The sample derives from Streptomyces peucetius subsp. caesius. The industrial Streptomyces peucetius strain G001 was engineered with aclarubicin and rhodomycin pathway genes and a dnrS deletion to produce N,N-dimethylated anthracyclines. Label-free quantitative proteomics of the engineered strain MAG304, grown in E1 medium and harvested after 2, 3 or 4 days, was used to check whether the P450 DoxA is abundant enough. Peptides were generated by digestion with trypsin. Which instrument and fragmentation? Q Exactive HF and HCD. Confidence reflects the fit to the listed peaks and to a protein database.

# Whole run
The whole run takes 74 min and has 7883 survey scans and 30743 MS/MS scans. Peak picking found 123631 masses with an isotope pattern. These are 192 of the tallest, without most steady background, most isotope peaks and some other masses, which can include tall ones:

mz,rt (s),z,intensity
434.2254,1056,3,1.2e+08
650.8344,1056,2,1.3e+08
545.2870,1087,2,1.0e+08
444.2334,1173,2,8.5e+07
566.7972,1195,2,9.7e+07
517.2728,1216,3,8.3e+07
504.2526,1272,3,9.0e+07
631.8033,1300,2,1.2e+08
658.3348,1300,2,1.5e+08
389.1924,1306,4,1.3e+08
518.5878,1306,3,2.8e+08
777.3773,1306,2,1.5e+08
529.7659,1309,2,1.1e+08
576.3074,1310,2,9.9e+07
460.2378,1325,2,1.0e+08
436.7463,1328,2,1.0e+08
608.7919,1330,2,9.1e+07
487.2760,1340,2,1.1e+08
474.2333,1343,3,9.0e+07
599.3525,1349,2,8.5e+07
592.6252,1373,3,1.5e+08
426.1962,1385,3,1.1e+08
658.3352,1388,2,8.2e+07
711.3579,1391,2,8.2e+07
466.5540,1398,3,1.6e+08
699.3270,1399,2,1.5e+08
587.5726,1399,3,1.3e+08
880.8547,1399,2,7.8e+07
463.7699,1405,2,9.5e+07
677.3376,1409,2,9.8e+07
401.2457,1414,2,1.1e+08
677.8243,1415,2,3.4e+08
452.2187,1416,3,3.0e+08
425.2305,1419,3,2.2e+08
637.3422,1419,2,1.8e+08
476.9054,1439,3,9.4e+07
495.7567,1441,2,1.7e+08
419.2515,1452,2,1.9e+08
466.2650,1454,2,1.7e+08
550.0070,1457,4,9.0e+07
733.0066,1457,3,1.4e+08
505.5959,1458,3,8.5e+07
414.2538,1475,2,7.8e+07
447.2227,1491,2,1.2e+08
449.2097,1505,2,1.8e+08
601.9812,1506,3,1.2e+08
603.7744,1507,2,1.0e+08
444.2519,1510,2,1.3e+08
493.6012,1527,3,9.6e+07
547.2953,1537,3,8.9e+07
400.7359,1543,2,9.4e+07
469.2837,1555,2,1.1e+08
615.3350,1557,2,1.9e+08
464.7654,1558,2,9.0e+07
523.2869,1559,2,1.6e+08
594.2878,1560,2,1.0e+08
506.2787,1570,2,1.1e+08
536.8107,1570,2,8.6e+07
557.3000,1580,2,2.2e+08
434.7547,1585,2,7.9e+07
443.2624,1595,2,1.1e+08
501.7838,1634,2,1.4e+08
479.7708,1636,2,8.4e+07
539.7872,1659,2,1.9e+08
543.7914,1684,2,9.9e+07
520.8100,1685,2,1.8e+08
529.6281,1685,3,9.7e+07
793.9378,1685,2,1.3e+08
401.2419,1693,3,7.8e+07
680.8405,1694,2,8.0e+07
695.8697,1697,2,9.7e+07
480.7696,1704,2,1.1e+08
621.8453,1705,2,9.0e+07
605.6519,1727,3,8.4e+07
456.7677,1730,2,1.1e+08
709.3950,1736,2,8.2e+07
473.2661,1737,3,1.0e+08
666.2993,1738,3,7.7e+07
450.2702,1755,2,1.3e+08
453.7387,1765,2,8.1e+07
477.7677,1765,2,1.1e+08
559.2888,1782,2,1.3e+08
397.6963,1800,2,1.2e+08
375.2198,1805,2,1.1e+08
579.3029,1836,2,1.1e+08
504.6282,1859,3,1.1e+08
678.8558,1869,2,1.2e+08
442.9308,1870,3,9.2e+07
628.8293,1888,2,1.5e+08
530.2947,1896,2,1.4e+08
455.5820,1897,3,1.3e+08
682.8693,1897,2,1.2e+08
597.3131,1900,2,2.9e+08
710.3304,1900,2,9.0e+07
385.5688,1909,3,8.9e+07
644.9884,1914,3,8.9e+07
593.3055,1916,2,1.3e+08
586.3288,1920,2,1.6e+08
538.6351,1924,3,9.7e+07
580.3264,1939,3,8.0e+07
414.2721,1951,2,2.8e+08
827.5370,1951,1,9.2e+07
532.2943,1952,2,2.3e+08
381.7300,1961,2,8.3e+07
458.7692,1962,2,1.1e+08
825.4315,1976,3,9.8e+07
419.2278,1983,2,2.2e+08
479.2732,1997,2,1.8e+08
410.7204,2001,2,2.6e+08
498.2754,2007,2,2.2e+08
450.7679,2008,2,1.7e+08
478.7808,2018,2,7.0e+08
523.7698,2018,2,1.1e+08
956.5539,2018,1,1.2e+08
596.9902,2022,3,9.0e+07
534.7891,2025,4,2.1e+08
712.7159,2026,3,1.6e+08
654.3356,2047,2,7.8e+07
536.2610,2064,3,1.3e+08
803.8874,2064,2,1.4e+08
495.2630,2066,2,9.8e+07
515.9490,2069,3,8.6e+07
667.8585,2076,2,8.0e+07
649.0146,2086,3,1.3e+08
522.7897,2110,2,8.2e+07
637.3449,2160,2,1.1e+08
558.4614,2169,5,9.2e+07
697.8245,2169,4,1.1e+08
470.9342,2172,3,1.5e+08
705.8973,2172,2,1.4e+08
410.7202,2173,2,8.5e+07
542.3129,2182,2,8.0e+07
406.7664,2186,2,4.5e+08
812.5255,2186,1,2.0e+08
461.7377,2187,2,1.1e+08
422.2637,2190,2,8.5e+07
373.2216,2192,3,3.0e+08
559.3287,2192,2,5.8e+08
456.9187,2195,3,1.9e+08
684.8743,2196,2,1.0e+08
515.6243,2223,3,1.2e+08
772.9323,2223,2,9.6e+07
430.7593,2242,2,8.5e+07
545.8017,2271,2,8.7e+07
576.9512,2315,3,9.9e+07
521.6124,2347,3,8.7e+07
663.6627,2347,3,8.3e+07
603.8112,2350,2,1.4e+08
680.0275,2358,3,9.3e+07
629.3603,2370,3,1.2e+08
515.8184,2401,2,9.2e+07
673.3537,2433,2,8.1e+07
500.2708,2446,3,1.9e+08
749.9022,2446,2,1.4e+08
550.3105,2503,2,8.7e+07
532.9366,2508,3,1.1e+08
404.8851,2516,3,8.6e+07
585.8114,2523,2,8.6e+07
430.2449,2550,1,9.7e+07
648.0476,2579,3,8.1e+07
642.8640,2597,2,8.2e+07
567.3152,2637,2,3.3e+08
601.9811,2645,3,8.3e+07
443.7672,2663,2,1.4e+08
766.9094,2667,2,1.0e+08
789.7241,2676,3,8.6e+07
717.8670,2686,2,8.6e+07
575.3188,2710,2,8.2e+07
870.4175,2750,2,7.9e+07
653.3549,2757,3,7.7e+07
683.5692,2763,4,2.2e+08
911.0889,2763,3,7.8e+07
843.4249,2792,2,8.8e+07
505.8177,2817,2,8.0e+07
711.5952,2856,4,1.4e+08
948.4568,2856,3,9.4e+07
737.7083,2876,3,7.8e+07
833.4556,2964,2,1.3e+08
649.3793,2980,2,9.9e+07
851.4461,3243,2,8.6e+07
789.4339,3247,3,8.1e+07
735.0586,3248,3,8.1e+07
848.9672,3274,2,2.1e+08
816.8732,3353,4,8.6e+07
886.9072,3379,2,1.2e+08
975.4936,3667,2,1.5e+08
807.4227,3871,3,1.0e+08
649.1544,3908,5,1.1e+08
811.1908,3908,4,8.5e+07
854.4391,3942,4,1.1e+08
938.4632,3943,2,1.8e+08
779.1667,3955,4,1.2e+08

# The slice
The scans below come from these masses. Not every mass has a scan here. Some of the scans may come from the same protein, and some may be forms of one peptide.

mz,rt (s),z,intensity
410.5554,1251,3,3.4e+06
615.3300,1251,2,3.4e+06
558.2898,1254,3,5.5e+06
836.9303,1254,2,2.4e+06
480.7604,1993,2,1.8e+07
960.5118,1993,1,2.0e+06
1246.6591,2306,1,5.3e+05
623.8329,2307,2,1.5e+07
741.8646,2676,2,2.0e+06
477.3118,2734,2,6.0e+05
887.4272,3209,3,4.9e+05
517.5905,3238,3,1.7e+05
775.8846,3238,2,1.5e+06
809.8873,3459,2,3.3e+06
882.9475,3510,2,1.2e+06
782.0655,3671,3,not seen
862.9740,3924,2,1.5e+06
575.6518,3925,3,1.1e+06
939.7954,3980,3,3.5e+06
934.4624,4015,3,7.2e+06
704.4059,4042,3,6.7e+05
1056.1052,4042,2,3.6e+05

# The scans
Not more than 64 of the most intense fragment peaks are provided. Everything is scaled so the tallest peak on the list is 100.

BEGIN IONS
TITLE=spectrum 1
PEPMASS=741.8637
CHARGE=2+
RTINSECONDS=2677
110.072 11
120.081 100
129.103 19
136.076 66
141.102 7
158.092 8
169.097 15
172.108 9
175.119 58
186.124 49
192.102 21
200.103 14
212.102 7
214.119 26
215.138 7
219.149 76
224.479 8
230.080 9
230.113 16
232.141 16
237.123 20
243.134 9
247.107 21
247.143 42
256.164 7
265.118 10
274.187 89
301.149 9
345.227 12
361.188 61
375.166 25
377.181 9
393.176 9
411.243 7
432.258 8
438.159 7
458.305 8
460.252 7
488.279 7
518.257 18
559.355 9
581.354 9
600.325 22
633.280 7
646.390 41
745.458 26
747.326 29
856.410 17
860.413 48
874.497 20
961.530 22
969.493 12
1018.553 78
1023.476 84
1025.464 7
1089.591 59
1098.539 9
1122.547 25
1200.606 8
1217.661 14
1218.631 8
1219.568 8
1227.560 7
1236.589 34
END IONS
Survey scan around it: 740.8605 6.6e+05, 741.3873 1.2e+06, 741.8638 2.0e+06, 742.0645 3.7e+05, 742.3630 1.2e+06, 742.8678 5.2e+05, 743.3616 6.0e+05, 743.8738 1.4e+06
Hits:
  FVNVYLNDEDVR (99%)
Assigned peaks: 120.08 = immonium F; 136.08 = immonium Y; 158.09 = y1-NH3; 175.12 = y1; 186.12 = int(VN-CO); 214.12 = int(VN); 219.15 = a2; 247.14 = b2; 274.19 = y2; 361.19 = b3; 377.18 = int(NVY); 432.26 = a4; 460.25 = b4; 518.26 = y4; 633.28 = y5; 747.33 = y6; 860.41 = y7; 1023.48 = y8; 1122.55 = y9; 1219.57 = y10-NH3; 1236.59 = y10
Apparently also in the isolation window: YTQAGSEVSTLLGR [z=2] - 232.14 = y2; 265.12 = b2; 345.23 = y3; 393.18 = b3; 458.31 = y4; 559.36 = y5; 646.39 = y6; 745.46 = y7; 874.50 = y8; 961.53 = y9; 1018.55 = y10; 1089.59 = y11

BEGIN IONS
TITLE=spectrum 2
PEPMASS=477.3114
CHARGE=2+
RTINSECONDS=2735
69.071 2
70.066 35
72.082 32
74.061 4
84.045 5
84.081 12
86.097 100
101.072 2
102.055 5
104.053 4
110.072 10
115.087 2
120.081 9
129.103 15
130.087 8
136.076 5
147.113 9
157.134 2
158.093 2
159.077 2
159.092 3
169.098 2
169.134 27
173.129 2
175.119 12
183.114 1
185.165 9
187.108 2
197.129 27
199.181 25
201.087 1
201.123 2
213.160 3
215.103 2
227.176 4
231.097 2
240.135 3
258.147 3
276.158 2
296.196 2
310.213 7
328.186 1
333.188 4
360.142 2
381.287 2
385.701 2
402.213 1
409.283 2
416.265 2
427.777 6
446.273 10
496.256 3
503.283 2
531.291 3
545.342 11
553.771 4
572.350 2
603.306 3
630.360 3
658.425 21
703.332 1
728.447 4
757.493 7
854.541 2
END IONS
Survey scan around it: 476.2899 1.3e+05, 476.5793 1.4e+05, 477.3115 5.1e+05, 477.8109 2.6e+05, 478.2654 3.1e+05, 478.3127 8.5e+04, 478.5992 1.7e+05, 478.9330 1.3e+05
Hits:
  VPVLVLSAR (99%)
Assigned peaks: 70.07 = immonium P; 72.08 = immonium V; 86.10 = immonium L/I; 158.09 = y1-NH3; 159.08 = int(SA); 169.13 = a2; 173.13 = int(LS-CO); 175.12 = y1; 183.11 = int(LS-H2O); 185.17 = int(VL-CO); 197.13 = b2; 201.12 = int(LS); 213.16 = int(VL); 296.20 = b3; 310.21 = int(PVL); 333.19 = y3; 381.29 = a4; 409.28 = b4; 427.78 = y8++; 446.27 = y4; 545.34 = y5; 658.43 = y6; 757.49 = y7; 854.54 = y8

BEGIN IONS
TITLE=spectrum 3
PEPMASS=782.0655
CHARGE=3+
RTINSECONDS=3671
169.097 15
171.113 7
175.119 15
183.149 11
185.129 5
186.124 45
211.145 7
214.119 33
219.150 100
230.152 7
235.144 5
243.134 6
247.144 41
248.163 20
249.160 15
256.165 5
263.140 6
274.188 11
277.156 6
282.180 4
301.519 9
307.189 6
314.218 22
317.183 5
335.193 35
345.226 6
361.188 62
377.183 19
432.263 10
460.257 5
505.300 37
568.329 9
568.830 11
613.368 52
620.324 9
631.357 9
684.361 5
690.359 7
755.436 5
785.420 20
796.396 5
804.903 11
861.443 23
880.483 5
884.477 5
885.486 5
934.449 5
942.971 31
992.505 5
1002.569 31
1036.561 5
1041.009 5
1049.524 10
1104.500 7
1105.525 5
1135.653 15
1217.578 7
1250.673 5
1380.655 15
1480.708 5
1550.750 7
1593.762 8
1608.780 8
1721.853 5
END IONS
Compared with scan 1, this peptide measures about 861.46 Da heavier. Recurring here: that scan's b2, b3 and b4. Moved by the same mass: scan 1's y1 to 1036.56 (y9 here), y2 to 1135.65 (y10 here), y6 to 1608.78 (y14 here), y7 to 1721.85 (y15 here).
Hits:
  FVNVYLNDEDVRFLDGISTK (99%)
Assigned peaks: 171.11 = int(GI); 186.12 = int(VN-CO); 214.12 = int(VN); 219.15 = a2; 230.15 = y2-H2O; 235.14 = int(VY-CO); 247.14 = b2; 248.16 = y2; 249.16 = int(YL-CO); 263.14 = int(VY); 277.16 = int(YL); 317.18 = y3-H2O; 335.19 = y3; 361.19 = b3; 377.18 = int(NVY); 432.26 = a4; 460.26 = b4; 505.30 = y5; 568.33 = y10++; 568.83 = y10++ iso1; 620.32 = y6; 690.36 = y12++; 796.40 = y14-NH3++; 804.90 = y14++; 861.44 = y15++; 880.48 = y8; 934.45 = y16-NH3++; 942.97 = y16++; 992.51 = y17++; 1036.56 = y9; 1041.01 = y18-NH3++; 1049.52 = y18++; 1135.65 = y10; 1250.67 = y11; 1593.76 = b13-H2O; 1608.78 = y14; 1721.85 = y15

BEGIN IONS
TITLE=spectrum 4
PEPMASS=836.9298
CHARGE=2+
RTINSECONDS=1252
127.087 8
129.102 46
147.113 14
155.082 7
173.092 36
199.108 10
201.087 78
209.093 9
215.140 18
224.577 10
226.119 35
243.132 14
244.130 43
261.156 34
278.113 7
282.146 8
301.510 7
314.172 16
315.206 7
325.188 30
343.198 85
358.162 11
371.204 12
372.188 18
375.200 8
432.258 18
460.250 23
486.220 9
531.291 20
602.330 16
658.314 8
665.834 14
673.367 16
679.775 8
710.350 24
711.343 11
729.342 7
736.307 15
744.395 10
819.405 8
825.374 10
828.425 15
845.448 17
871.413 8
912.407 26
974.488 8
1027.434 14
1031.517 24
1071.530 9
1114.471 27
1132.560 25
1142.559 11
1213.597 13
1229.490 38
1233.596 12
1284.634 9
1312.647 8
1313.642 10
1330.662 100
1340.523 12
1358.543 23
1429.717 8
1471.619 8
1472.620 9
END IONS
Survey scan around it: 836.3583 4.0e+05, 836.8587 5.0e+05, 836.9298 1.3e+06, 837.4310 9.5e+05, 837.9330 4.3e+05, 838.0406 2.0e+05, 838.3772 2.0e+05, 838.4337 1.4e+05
Hits:
  KDVPTTGETAAAAAQNK (98%)
Assigned peaks: 129.10 = y1-H2O; 147.11 = y1; 155.08 = int(TA-H2O); 173.09 = int(TA); 199.11 = int(PT); 226.12 = b2-H2O; 244.13 = b2; 261.16 = y2; 315.21 = a3; 325.19 = b3-H2O; 343.20 = b3; 371.20 = y3-H2O; 372.19 = y3-NH3; 460.25 = y4; 486.22 = int(PTTGE); 531.29 = y5; 602.33 = y6; 665.83 = y14++; 673.37 = y7; 744.40 = y8; 828.43 = b8; 845.45 = y9; 974.49 = y10; 1031.52 = y11; 1071.53 = b11; 1132.56 = y12; 1142.56 = b12; 1213.60 = b13; 1233.60 = y13; 1284.63 = b14; 1312.65 = y14-H2O; 1313.64 = y14-NH3; 1330.66 = y14; 1429.72 = y15

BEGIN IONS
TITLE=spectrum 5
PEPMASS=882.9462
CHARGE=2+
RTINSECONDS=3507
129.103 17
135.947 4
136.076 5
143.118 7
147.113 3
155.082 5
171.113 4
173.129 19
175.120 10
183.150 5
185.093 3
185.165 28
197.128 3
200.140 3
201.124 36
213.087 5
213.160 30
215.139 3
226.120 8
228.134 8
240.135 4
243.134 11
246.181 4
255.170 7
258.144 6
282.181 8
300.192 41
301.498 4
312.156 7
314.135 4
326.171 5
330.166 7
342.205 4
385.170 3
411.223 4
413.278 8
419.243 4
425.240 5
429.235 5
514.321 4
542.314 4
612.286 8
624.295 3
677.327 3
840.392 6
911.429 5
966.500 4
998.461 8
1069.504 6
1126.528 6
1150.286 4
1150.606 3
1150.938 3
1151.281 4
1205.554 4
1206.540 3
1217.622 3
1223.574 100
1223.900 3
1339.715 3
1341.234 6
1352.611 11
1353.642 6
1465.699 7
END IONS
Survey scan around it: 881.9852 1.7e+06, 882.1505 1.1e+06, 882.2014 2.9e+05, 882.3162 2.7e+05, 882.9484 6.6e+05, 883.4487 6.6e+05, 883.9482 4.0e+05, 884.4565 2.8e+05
Hits:
  SLVLEPGASAYEELMR (99%)
Assigned peaks: 136.08 = immonium Y; 155.08 = int(PG); 173.13 = a2; 175.12 = y1; 185.17 = int(LV-CO); 201.12 = b2; 213.16 = int(LV); 215.14 = int(LE-CO); 226.12 = int(PGA); 243.13 = int(LE); 282.18 = b3-H2O; 300.19 = b3; 342.21 = int(VLE); 413.28 = b4; 419.24 = y3; 514.32 = a5; 542.31 = b5; 612.29 = y11++; 677.33 = y5; 840.39 = y6; 911.43 = y7; 998.46 = y8; 1069.50 = y9; 1126.53 = y10; 1205.55 = y11-H2O; 1206.54 = y11-NH3; 1223.57 = y11; 1352.61 = y12; 1465.70 = y13

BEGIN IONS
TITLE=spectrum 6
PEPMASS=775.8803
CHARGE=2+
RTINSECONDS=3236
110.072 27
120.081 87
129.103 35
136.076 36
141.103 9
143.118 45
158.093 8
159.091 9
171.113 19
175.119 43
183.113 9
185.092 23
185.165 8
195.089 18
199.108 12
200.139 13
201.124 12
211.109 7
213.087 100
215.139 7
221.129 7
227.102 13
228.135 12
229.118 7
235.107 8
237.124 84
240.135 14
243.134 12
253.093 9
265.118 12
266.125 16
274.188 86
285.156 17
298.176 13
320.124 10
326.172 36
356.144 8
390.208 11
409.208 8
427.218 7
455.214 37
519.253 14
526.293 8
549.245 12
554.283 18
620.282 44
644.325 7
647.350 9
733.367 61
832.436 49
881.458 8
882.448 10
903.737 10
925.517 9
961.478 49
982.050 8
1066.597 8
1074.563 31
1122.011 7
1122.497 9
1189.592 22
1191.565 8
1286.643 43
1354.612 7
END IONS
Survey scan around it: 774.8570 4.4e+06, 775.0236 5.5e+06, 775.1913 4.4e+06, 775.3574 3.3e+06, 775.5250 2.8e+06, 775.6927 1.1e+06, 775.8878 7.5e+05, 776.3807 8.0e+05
Hits:
  TYPDIEVLAC[Carbamidomethyl]DVR (99%)
Assigned peaks: 136.08 = immonium Y; 158.09 = y1-NH3; 175.12 = y1; 185.09 = int(PD-CO); 201.12 = int(DI-CO); 213.09 = int(PD); 215.14 = int(IE-CO); 229.12 = int(DI); 237.12 = a2; 243.13 = int(IE); 265.12 = b2; 274.19 = y2; 326.17 = int(PDI); 455.21 = int(PDIE); 549.25 = y4; 554.28 = int(PDIEV); 620.28 = y5; 733.37 = y6; 832.44 = y7; 961.48 = y8; 1074.56 = y9; 1189.59 = y10; 1286.64 = y11

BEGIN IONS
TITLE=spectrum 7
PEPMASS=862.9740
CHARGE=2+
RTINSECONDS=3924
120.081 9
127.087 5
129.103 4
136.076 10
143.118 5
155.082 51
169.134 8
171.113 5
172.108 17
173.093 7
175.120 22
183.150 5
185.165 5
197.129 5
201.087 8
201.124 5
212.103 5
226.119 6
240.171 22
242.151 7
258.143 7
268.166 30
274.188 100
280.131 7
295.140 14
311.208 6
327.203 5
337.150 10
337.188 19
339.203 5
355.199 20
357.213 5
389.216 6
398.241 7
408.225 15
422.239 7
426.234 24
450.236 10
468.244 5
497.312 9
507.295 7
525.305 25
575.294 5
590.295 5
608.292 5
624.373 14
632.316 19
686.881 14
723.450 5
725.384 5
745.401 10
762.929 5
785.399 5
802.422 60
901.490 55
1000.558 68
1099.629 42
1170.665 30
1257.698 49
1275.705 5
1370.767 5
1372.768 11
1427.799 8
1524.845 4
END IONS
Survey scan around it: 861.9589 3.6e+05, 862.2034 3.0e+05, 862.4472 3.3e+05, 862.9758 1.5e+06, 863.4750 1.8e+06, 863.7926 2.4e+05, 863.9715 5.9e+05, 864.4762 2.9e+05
Hits:
  EAPGLSAVVVGLGWDVR (99%)
Assigned peaks: 127.09 = int(PG-CO); 143.12 = int(GL-CO); 155.08 = int(PG); 171.11 = int(GL); 173.09 = a2; 175.12 = y1; 201.09 = b2; 201.12 = int(LS); 226.12 = int(APG); 258.14 = int(GLS); 268.17 = int(PGL); 274.19 = y2; 280.13 = b3-H2O; 327.20 = int(VGLG); 337.15 = b4-H2O; 339.20 = int(APGL); 355.20 = int(PGLS); 357.21 = int(SAVV); 389.22 = y3; 426.23 = int(PGLSA); 450.24 = b5-H2O; 468.24 = b5; 525.31 = int(PGLSAV); 575.29 = y4; 632.32 = y5; 725.38 = b8; 745.40 = y6; 762.93 = y15++; 785.40 = y7-NH3; 802.42 = y7; 901.49 = y8; 1000.56 = y9; 1099.63 = y10; 1170.67 = y11; 1257.70 = y12; 1427.80 = y14; 1524.85 = y15

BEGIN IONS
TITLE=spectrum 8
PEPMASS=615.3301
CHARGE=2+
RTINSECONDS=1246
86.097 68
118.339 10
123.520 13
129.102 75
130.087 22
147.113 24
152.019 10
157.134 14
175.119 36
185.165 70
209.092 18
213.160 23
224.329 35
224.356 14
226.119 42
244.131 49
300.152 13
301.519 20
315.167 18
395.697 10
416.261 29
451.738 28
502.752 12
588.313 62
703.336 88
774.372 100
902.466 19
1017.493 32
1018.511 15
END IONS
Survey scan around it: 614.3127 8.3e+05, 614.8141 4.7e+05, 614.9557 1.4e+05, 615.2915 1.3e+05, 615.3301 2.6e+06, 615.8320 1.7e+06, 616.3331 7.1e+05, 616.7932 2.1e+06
Hits:
  IVDKAN[Deamidated]GDQLR (99%)
Assigned peaks: 86.10 = immonium L/I; 175.12 = y1; 185.17 = a2; 213.16 = b2; 244.13 = int(DK); 315.17 = int(DKA); 416.26 = y3; 451.74 = y8++; 588.31 = y5; 703.34 = y6; 774.37 = y7; 902.47 = y8; 1017.49 = y9

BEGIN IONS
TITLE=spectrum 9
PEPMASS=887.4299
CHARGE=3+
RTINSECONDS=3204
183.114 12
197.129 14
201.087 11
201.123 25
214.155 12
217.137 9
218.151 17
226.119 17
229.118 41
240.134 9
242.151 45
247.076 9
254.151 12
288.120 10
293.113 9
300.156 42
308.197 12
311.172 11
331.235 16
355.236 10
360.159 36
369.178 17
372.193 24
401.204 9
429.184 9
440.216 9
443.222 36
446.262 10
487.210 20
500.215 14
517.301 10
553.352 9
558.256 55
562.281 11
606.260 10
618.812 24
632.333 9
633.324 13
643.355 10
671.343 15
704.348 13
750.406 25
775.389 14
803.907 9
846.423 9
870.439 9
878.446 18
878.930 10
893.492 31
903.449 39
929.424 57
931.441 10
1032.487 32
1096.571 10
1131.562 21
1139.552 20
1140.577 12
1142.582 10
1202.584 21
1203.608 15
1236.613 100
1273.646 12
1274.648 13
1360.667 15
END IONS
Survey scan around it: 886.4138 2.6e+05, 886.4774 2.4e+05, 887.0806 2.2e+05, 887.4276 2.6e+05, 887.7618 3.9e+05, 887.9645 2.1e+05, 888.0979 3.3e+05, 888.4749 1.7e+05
Hits:
  IDMLSAYETTGELPPIPAHHPQQD (90%)
Assigned peaks: 201.12 = a2; 229.12 = b2; 288.12 = int(TGE); 300.16 = int(GEL); 308.20 = int(LPP); 360.16 = b3; 401.20 = int(TGEL); 487.21 = y4; 606.26 = y5-H2O; 618.81 = y11++; 929.42 = y8; 1139.55 = y10; 1236.61 = y11

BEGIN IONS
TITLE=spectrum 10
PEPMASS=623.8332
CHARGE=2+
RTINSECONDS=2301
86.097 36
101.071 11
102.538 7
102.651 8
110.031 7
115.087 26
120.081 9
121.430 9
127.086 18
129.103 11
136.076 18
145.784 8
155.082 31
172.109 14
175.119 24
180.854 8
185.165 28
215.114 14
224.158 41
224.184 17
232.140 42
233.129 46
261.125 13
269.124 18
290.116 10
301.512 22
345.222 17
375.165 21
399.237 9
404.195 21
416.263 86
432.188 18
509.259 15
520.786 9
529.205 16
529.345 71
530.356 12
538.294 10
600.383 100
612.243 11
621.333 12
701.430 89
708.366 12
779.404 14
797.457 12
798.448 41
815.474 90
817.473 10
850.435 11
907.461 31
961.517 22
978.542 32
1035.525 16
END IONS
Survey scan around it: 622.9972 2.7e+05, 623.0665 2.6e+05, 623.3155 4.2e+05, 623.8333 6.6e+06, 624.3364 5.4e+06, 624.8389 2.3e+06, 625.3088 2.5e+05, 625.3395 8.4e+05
Hits:
  GGGPYNTAIALGR (99%)
Assigned peaks: 86.10 = immonium L/I; 127.09 = int(GP-CO); 136.08 = immonium Y; 155.08 = int(GP); 175.12 = y1; 215.11 = y2-NH3; 232.14 = y2; 233.13 = int(PY-CO); 261.13 = int(PY); 269.12 = b4; 345.22 = y3; 375.17 = int(PYN); 399.24 = y4-NH3; 404.20 = a5; 416.26 = y4; 432.19 = b5; 529.21 = b6-NH3; 529.35 = y5; 538.29 = y10++; 600.38 = y6; 701.43 = y7; 797.46 = y8-H2O; 798.45 = y8-NH3; 815.47 = y8; 961.52 = y9-NH3; 978.54 = y9
Apparently also in the isolation window: VIQGAASGEFLR [z=2] - 621.33 = y5; 708.37 = y6; 779.40 = y7; 907.46 = y9; 1035.53 = y10

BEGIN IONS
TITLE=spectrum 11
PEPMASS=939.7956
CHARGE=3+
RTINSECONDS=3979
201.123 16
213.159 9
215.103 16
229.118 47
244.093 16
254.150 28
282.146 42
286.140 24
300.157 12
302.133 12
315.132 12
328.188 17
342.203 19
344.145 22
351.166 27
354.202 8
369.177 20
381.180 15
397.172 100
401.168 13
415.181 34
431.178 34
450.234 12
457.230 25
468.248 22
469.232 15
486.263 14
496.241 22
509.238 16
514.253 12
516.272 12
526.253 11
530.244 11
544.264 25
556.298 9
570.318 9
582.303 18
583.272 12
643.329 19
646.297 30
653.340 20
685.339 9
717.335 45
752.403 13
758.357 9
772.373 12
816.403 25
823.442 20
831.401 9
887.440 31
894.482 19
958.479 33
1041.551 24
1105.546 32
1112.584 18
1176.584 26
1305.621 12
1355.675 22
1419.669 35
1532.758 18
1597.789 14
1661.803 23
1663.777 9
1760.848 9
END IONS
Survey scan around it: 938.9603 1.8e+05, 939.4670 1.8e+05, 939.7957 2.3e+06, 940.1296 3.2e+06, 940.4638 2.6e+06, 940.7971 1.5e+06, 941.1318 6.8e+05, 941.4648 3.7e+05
Hits:
  EGLDVSDLDLVEINEAFAAVAHQSM[Oxidation]K (99%)
Assigned peaks: 201.12 = int(LD-CO); 213.16 = int(LV); 215.10 = int(DV); 229.12 = int(LD); 244.09 = int(NE); 282.15 = b3-H2O; 286.14 = int(GLD); 300.16 = b3; 302.13 = int(DVS); 315.13 = int(NEA); 328.19 = int(LDV); 342.20 = int(LDL); 344.15 = int(DLD); 381.18 = y3; 397.17 = b4-H2O; 415.18 = b4; 431.18 = int(SDLD); 457.23 = int(DLDL); 496.24 = b5-H2O; 509.24 = y4; 514.25 = b5; 582.30 = y5-CH4SO; 583.27 = b6-H2O; 646.30 = y5; 653.34 = y6-CH4SO; 717.34 = y6; 752.40 = y7-CH4SO; 816.40 = y7; 823.44 = y8-CH4SO; 831.40 = y15++; 887.44 = y8; 894.48 = y9-CH4SO; 958.48 = y9; 1041.55 = y10-CH4SO; 1105.55 = y10; 1112.58 = y11-CH4SO; 1176.58 = y11; 1305.62 = y12; 1355.68 = y13-CH4SO; 1419.67 = y13; 1532.76 = y14; 1597.79 = y15-CH4SO; 1661.80 = y15

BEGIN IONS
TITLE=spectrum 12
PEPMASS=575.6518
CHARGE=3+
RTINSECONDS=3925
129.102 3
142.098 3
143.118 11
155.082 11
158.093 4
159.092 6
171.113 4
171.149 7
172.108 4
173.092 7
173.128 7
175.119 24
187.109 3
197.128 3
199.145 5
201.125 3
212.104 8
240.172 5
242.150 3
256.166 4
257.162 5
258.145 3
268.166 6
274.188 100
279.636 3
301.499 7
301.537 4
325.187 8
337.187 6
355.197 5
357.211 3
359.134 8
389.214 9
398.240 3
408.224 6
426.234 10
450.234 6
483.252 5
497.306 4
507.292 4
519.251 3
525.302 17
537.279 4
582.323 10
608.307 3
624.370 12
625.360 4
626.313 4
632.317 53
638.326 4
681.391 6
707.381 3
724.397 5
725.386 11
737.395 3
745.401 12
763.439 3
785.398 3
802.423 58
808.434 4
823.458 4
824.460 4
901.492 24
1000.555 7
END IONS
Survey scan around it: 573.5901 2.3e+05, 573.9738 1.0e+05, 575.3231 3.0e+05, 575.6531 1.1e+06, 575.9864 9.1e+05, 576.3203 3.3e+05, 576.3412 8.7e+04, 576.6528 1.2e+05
Same neutral mass as scan 7, at another charge and at about the same time. The peaks in common include scan 7's y1, y2, y3, y5, y6, y7, y8 and y9.
Hits:
  EAPGLSAVVVGLGWDVR (99%)
Assigned peaks: 143.12 = int(GL-CO); 155.08 = int(PG); 158.09 = y1-NH3; 159.09 = immonium W; 171.11 = int(GL); 171.15 = int(VV-CO); 173.09 = a2; 173.13 = int(LS-CO); 175.12 = y1; 199.15 = int(VV); 201.13 = int(LS); 256.17 = int(VVG); 257.16 = y2-NH3; 258.15 = int(GLS); 268.17 = int(PGL); 274.19 = y2; 279.64 = y4-NH3++; 355.20 = int(PGLS); 359.13 = int(GWD); 389.21 = y3; 426.23 = int(PGLSA); 450.23 = b5-H2O; 525.30 = int(PGLSAV); 608.31 = b7-H2O; 626.31 = b7; 632.32 = y5; 725.39 = b8; 745.40 = y6; 785.40 = y7-NH3; 802.42 = y7; 824.46 = b9; 901.49 = y8; 1000.56 = y9

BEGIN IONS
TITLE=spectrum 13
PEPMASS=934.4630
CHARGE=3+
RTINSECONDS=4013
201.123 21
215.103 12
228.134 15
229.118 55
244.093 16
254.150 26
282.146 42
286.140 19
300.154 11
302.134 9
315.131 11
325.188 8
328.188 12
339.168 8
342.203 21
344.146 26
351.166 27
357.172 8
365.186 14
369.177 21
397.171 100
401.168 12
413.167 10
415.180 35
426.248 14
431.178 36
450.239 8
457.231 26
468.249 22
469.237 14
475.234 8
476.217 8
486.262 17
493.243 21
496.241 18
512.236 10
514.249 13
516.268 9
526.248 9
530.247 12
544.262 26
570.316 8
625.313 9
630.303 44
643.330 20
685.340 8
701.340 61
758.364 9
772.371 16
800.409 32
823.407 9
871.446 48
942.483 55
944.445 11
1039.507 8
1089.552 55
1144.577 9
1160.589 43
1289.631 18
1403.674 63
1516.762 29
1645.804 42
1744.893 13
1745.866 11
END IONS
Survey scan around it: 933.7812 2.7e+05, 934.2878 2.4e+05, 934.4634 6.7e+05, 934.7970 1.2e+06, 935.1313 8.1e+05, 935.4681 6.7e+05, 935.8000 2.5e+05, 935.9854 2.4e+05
Compared with scan 11, this peptide measures about 16.00 Da lighter. The peaks in common include scan 11's b3, b4 and b5. Shifted by that mass: that scan's y3 to 365.19, y4 to 493.24, y5 to 630.30, y6 to 701.34, y7 to 800.41.
Hits:
  EGLDVSDLDLVEINEAFAAVAHQSMK (99%)
Assigned peaks: 201.12 = int(LD-CO); 215.10 = int(DV); 228.13 = int(IN); 229.12 = int(LD); 244.09 = int(NE); 282.15 = b3-H2O; 286.14 = int(GLD); 300.15 = b3; 302.13 = int(DVS); 315.13 = int(NEA); 328.19 = int(LDV); 342.20 = int(LDL); 344.15 = int(DLD); 365.19 = y3; 397.17 = b4-H2O; 415.18 = b4; 431.18 = int(SDLD); 457.23 = int(DLDL); 475.23 = y4-H2O; 476.22 = y4-NH3; 493.24 = y4; 496.24 = b5-H2O; 514.25 = b5; 630.30 = y5; 701.34 = y6; 800.41 = y7; 823.41 = y15++; 871.45 = y8; 942.48 = y9; 1089.55 = y10; 1160.59 = y11; 1289.63 = y12; 1403.67 = y13; 1516.76 = y14; 1645.80 = y15

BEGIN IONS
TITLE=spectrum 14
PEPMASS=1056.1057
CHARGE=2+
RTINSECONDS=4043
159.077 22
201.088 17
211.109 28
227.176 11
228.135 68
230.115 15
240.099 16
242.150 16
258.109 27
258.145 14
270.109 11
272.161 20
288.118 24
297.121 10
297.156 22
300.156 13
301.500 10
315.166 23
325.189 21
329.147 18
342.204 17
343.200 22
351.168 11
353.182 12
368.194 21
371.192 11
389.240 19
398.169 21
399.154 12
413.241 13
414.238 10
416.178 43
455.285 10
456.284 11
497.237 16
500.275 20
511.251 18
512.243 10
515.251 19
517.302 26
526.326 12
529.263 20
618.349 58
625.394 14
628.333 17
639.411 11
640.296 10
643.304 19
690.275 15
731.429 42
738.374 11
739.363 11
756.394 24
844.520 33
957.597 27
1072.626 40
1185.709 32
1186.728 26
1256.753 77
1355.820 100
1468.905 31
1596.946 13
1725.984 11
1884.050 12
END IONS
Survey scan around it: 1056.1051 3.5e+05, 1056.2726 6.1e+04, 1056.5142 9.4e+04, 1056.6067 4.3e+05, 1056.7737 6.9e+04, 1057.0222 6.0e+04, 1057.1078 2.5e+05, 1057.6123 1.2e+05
Hits:
  VQSAEQIVALDLLLTQIEK (99%)
Assigned peaks: 159.08 = int(SA); 201.09 = int(AE); 211.11 = b2-NH3; 227.18 = int(LL); 228.14 = b2; 230.12 = int(TQ); 240.10 = int(EQ-H2O); 242.15 = int(QI); 258.11 = int(EQ); 258.15 = y2-H2O; 270.11 = int(SAE-H2O); 288.12 = int(SAE); 297.16 = b3-H2O; 300.16 = int(ALD); 315.17 = b3; 325.19 = int(LTQ-H2O); 329.15 = int(AEQ); 342.20 = int(LDL); 343.20 = int(LTQ); 353.18 = int(EQI-H2O); 368.19 = b4-H2O; 371.19 = int(EQI); 389.24 = y3; 413.24 = int(ALDL); 416.18 = int(QSAE); 455.29 = int(LDLL); 456.28 = int(LLTQ); 497.24 = b5-H2O; 500.28 = y4-NH3; 515.25 = b5; 517.30 = y4; 618.35 = y5; 643.30 = b6; 731.43 = y6; 738.37 = b7-H2O; 739.36 = b7-NH3; 756.39 = b7; 844.52 = y7; 957.60 = y8; 1072.63 = y9; 1185.71 = y10; 1256.75 = y11; 1355.82 = y12; 1468.91 = y13; 1596.95 = y14; 1725.98 = y15; 1884.05 = y17

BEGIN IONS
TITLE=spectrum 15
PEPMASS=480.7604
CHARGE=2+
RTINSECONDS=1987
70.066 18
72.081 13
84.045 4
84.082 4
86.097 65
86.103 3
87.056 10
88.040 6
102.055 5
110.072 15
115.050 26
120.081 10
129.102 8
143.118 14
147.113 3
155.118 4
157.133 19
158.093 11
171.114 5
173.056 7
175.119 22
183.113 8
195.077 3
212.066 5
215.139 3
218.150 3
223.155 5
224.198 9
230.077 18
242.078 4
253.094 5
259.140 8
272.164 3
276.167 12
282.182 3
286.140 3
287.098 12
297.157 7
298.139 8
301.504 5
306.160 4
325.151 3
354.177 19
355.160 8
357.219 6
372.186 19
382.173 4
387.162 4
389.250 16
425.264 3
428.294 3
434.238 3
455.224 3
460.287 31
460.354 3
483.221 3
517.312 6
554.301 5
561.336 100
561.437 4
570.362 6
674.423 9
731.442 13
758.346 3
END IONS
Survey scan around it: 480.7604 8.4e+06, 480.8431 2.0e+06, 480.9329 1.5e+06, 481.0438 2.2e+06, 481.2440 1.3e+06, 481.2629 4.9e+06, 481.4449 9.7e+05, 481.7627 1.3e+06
Hits:
  GGDGLTALTR (99%)
Assigned peaks: 86.10 = immonium L/I; 87.06 = a2; 88.04 = immonium D; 115.05 = b2; 143.12 = int(GL-CO); 158.09 = y1-NH3; 171.11 = int(GL); 173.06 = int(GD); 175.12 = y1; 212.07 = b3-H2O; 215.14 = int(LT); 230.08 = b3; 259.14 = y2-NH3; 272.16 = y5-H2O++; 276.17 = y2; 286.14 = int(DGL); 287.10 = b4; 357.22 = y7-H2O++; 382.17 = b5-H2O; 389.25 = y3; 460.29 = y4; 483.22 = b6-H2O; 561.34 = y5; 674.42 = y6; 731.44 = y7

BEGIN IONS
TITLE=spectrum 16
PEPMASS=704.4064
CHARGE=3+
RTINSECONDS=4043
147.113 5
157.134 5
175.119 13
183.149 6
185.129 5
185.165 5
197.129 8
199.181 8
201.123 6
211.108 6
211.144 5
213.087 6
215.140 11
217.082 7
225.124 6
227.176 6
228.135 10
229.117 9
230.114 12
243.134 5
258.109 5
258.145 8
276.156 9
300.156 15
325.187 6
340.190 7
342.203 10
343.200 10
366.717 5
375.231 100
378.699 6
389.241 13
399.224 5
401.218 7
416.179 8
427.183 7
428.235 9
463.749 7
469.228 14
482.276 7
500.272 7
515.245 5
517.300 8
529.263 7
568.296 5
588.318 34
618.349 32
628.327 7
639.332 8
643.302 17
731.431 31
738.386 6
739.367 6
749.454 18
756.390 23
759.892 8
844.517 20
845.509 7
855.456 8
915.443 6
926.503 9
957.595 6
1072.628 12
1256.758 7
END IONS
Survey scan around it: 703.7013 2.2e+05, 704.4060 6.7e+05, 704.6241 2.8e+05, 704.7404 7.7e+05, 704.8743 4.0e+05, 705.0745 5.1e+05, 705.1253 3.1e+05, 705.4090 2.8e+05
The same neutral mass as scan 14, at another charge and at about the same time. Shared peaks include scan 14's y3, y4, y5, y6, y7, y8, y9 and y11.
Hits:
  VQSAEQIVALDLLLTQIEK (99%)
Assigned peaks: 147.11 = y1; 211.11 = b2-NH3; 228.14 = b2; 258.15 = y2-H2O; 276.16 = y2; 300.16 = int(ALD); 325.19 = int(LTQ-H2O); 342.20 = int(LDL); 343.20 = int(LTQ); 389.24 = y3; 399.22 = int(VALD); 416.18 = int(QSAE); 500.27 = y4-NH3; 515.25 = b5; 517.30 = y4; 618.35 = y5; 643.30 = b6; 731.43 = y6; 738.39 = b7-H2O; 739.37 = b7-NH3; 756.39 = b7; 844.52 = y7; 855.46 = b8; 926.50 = b9; 957.60 = y8; 1072.63 = y9; 1256.76 = y11

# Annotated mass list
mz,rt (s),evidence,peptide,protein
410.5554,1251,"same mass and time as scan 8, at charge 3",IVDKAN[Deamidated]GDQLR,MoaD/ThiS family protein (A0ABY6I7X4)
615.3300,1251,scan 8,IVDKAN[Deamidated]GDQLR,MoaD/ThiS family protein (A0ABY6I7X4)
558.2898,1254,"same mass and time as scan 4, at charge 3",KDVPTTGETAAAAAQNK,-
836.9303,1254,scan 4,KDVPTTGETAAAAAQNK,-
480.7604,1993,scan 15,GGDGLTALTR,Carbohydrate kinase (A0ABY6IJF9)
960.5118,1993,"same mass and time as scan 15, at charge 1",GGDGLTALTR,Carbohydrate kinase (A0ABY6IJF9)
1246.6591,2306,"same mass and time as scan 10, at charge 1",GGGPYNTAIALGR,Carbohydrate kinase (A0ABY6IJF9)
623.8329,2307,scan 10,GGGPYNTAIALGR,Carbohydrate kinase (A0ABY6IJF9)
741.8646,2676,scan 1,FVNVYLNDEDVR,MoaD/ThiS family protein (A0ABY6I7X4)
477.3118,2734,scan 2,VPVLVLSAR,-
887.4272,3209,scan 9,IDMLSAYETTGELPPIPAHHPQQD,-
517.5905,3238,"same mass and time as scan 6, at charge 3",TYPDIEVLAC[Carbamidomethyl]DVR,-
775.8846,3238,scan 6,TYPDIEVLAC[Carbamidomethyl]DVR,-
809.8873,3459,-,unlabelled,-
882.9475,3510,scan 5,SLVLEPGASAYEELMR,Carbohydrate kinase (A0ABY6IJF9)
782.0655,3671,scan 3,FVNVYLNDEDVRFLDGISTK,MoaD/ThiS family protein (A0ABY6I7X4)
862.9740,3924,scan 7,EAPGLSAVVVGLGWDVR,-
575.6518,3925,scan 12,EAPGLSAVVVGLGWDVR,-
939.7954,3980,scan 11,EGLDVSDLDLVEINEAFAAVAHQSM[Oxidation]K,-
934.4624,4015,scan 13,EGLDVSDLDLVEINEAFAAVAHQSMK,-
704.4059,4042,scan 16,VQSAEQIVALDLLLTQIEK,-
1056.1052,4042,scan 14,VQSAEQIVALDLLLTQIEK,-

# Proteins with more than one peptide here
- Scans 1, 3 and 8: 3 peptides of MoaD/ThiS family protein (OGH68_13195, A0ABY6I7X4). These scans cover residues 46-56 and 58-77 of its 95 residues.
- Scans 5, 10 and 15: 3 peptides of Carbohydrate kinase (OGH68_34225, A0ABY6IJF9). These scans cover residues 29-41, 128-143 and 213-222 of its 301 residues.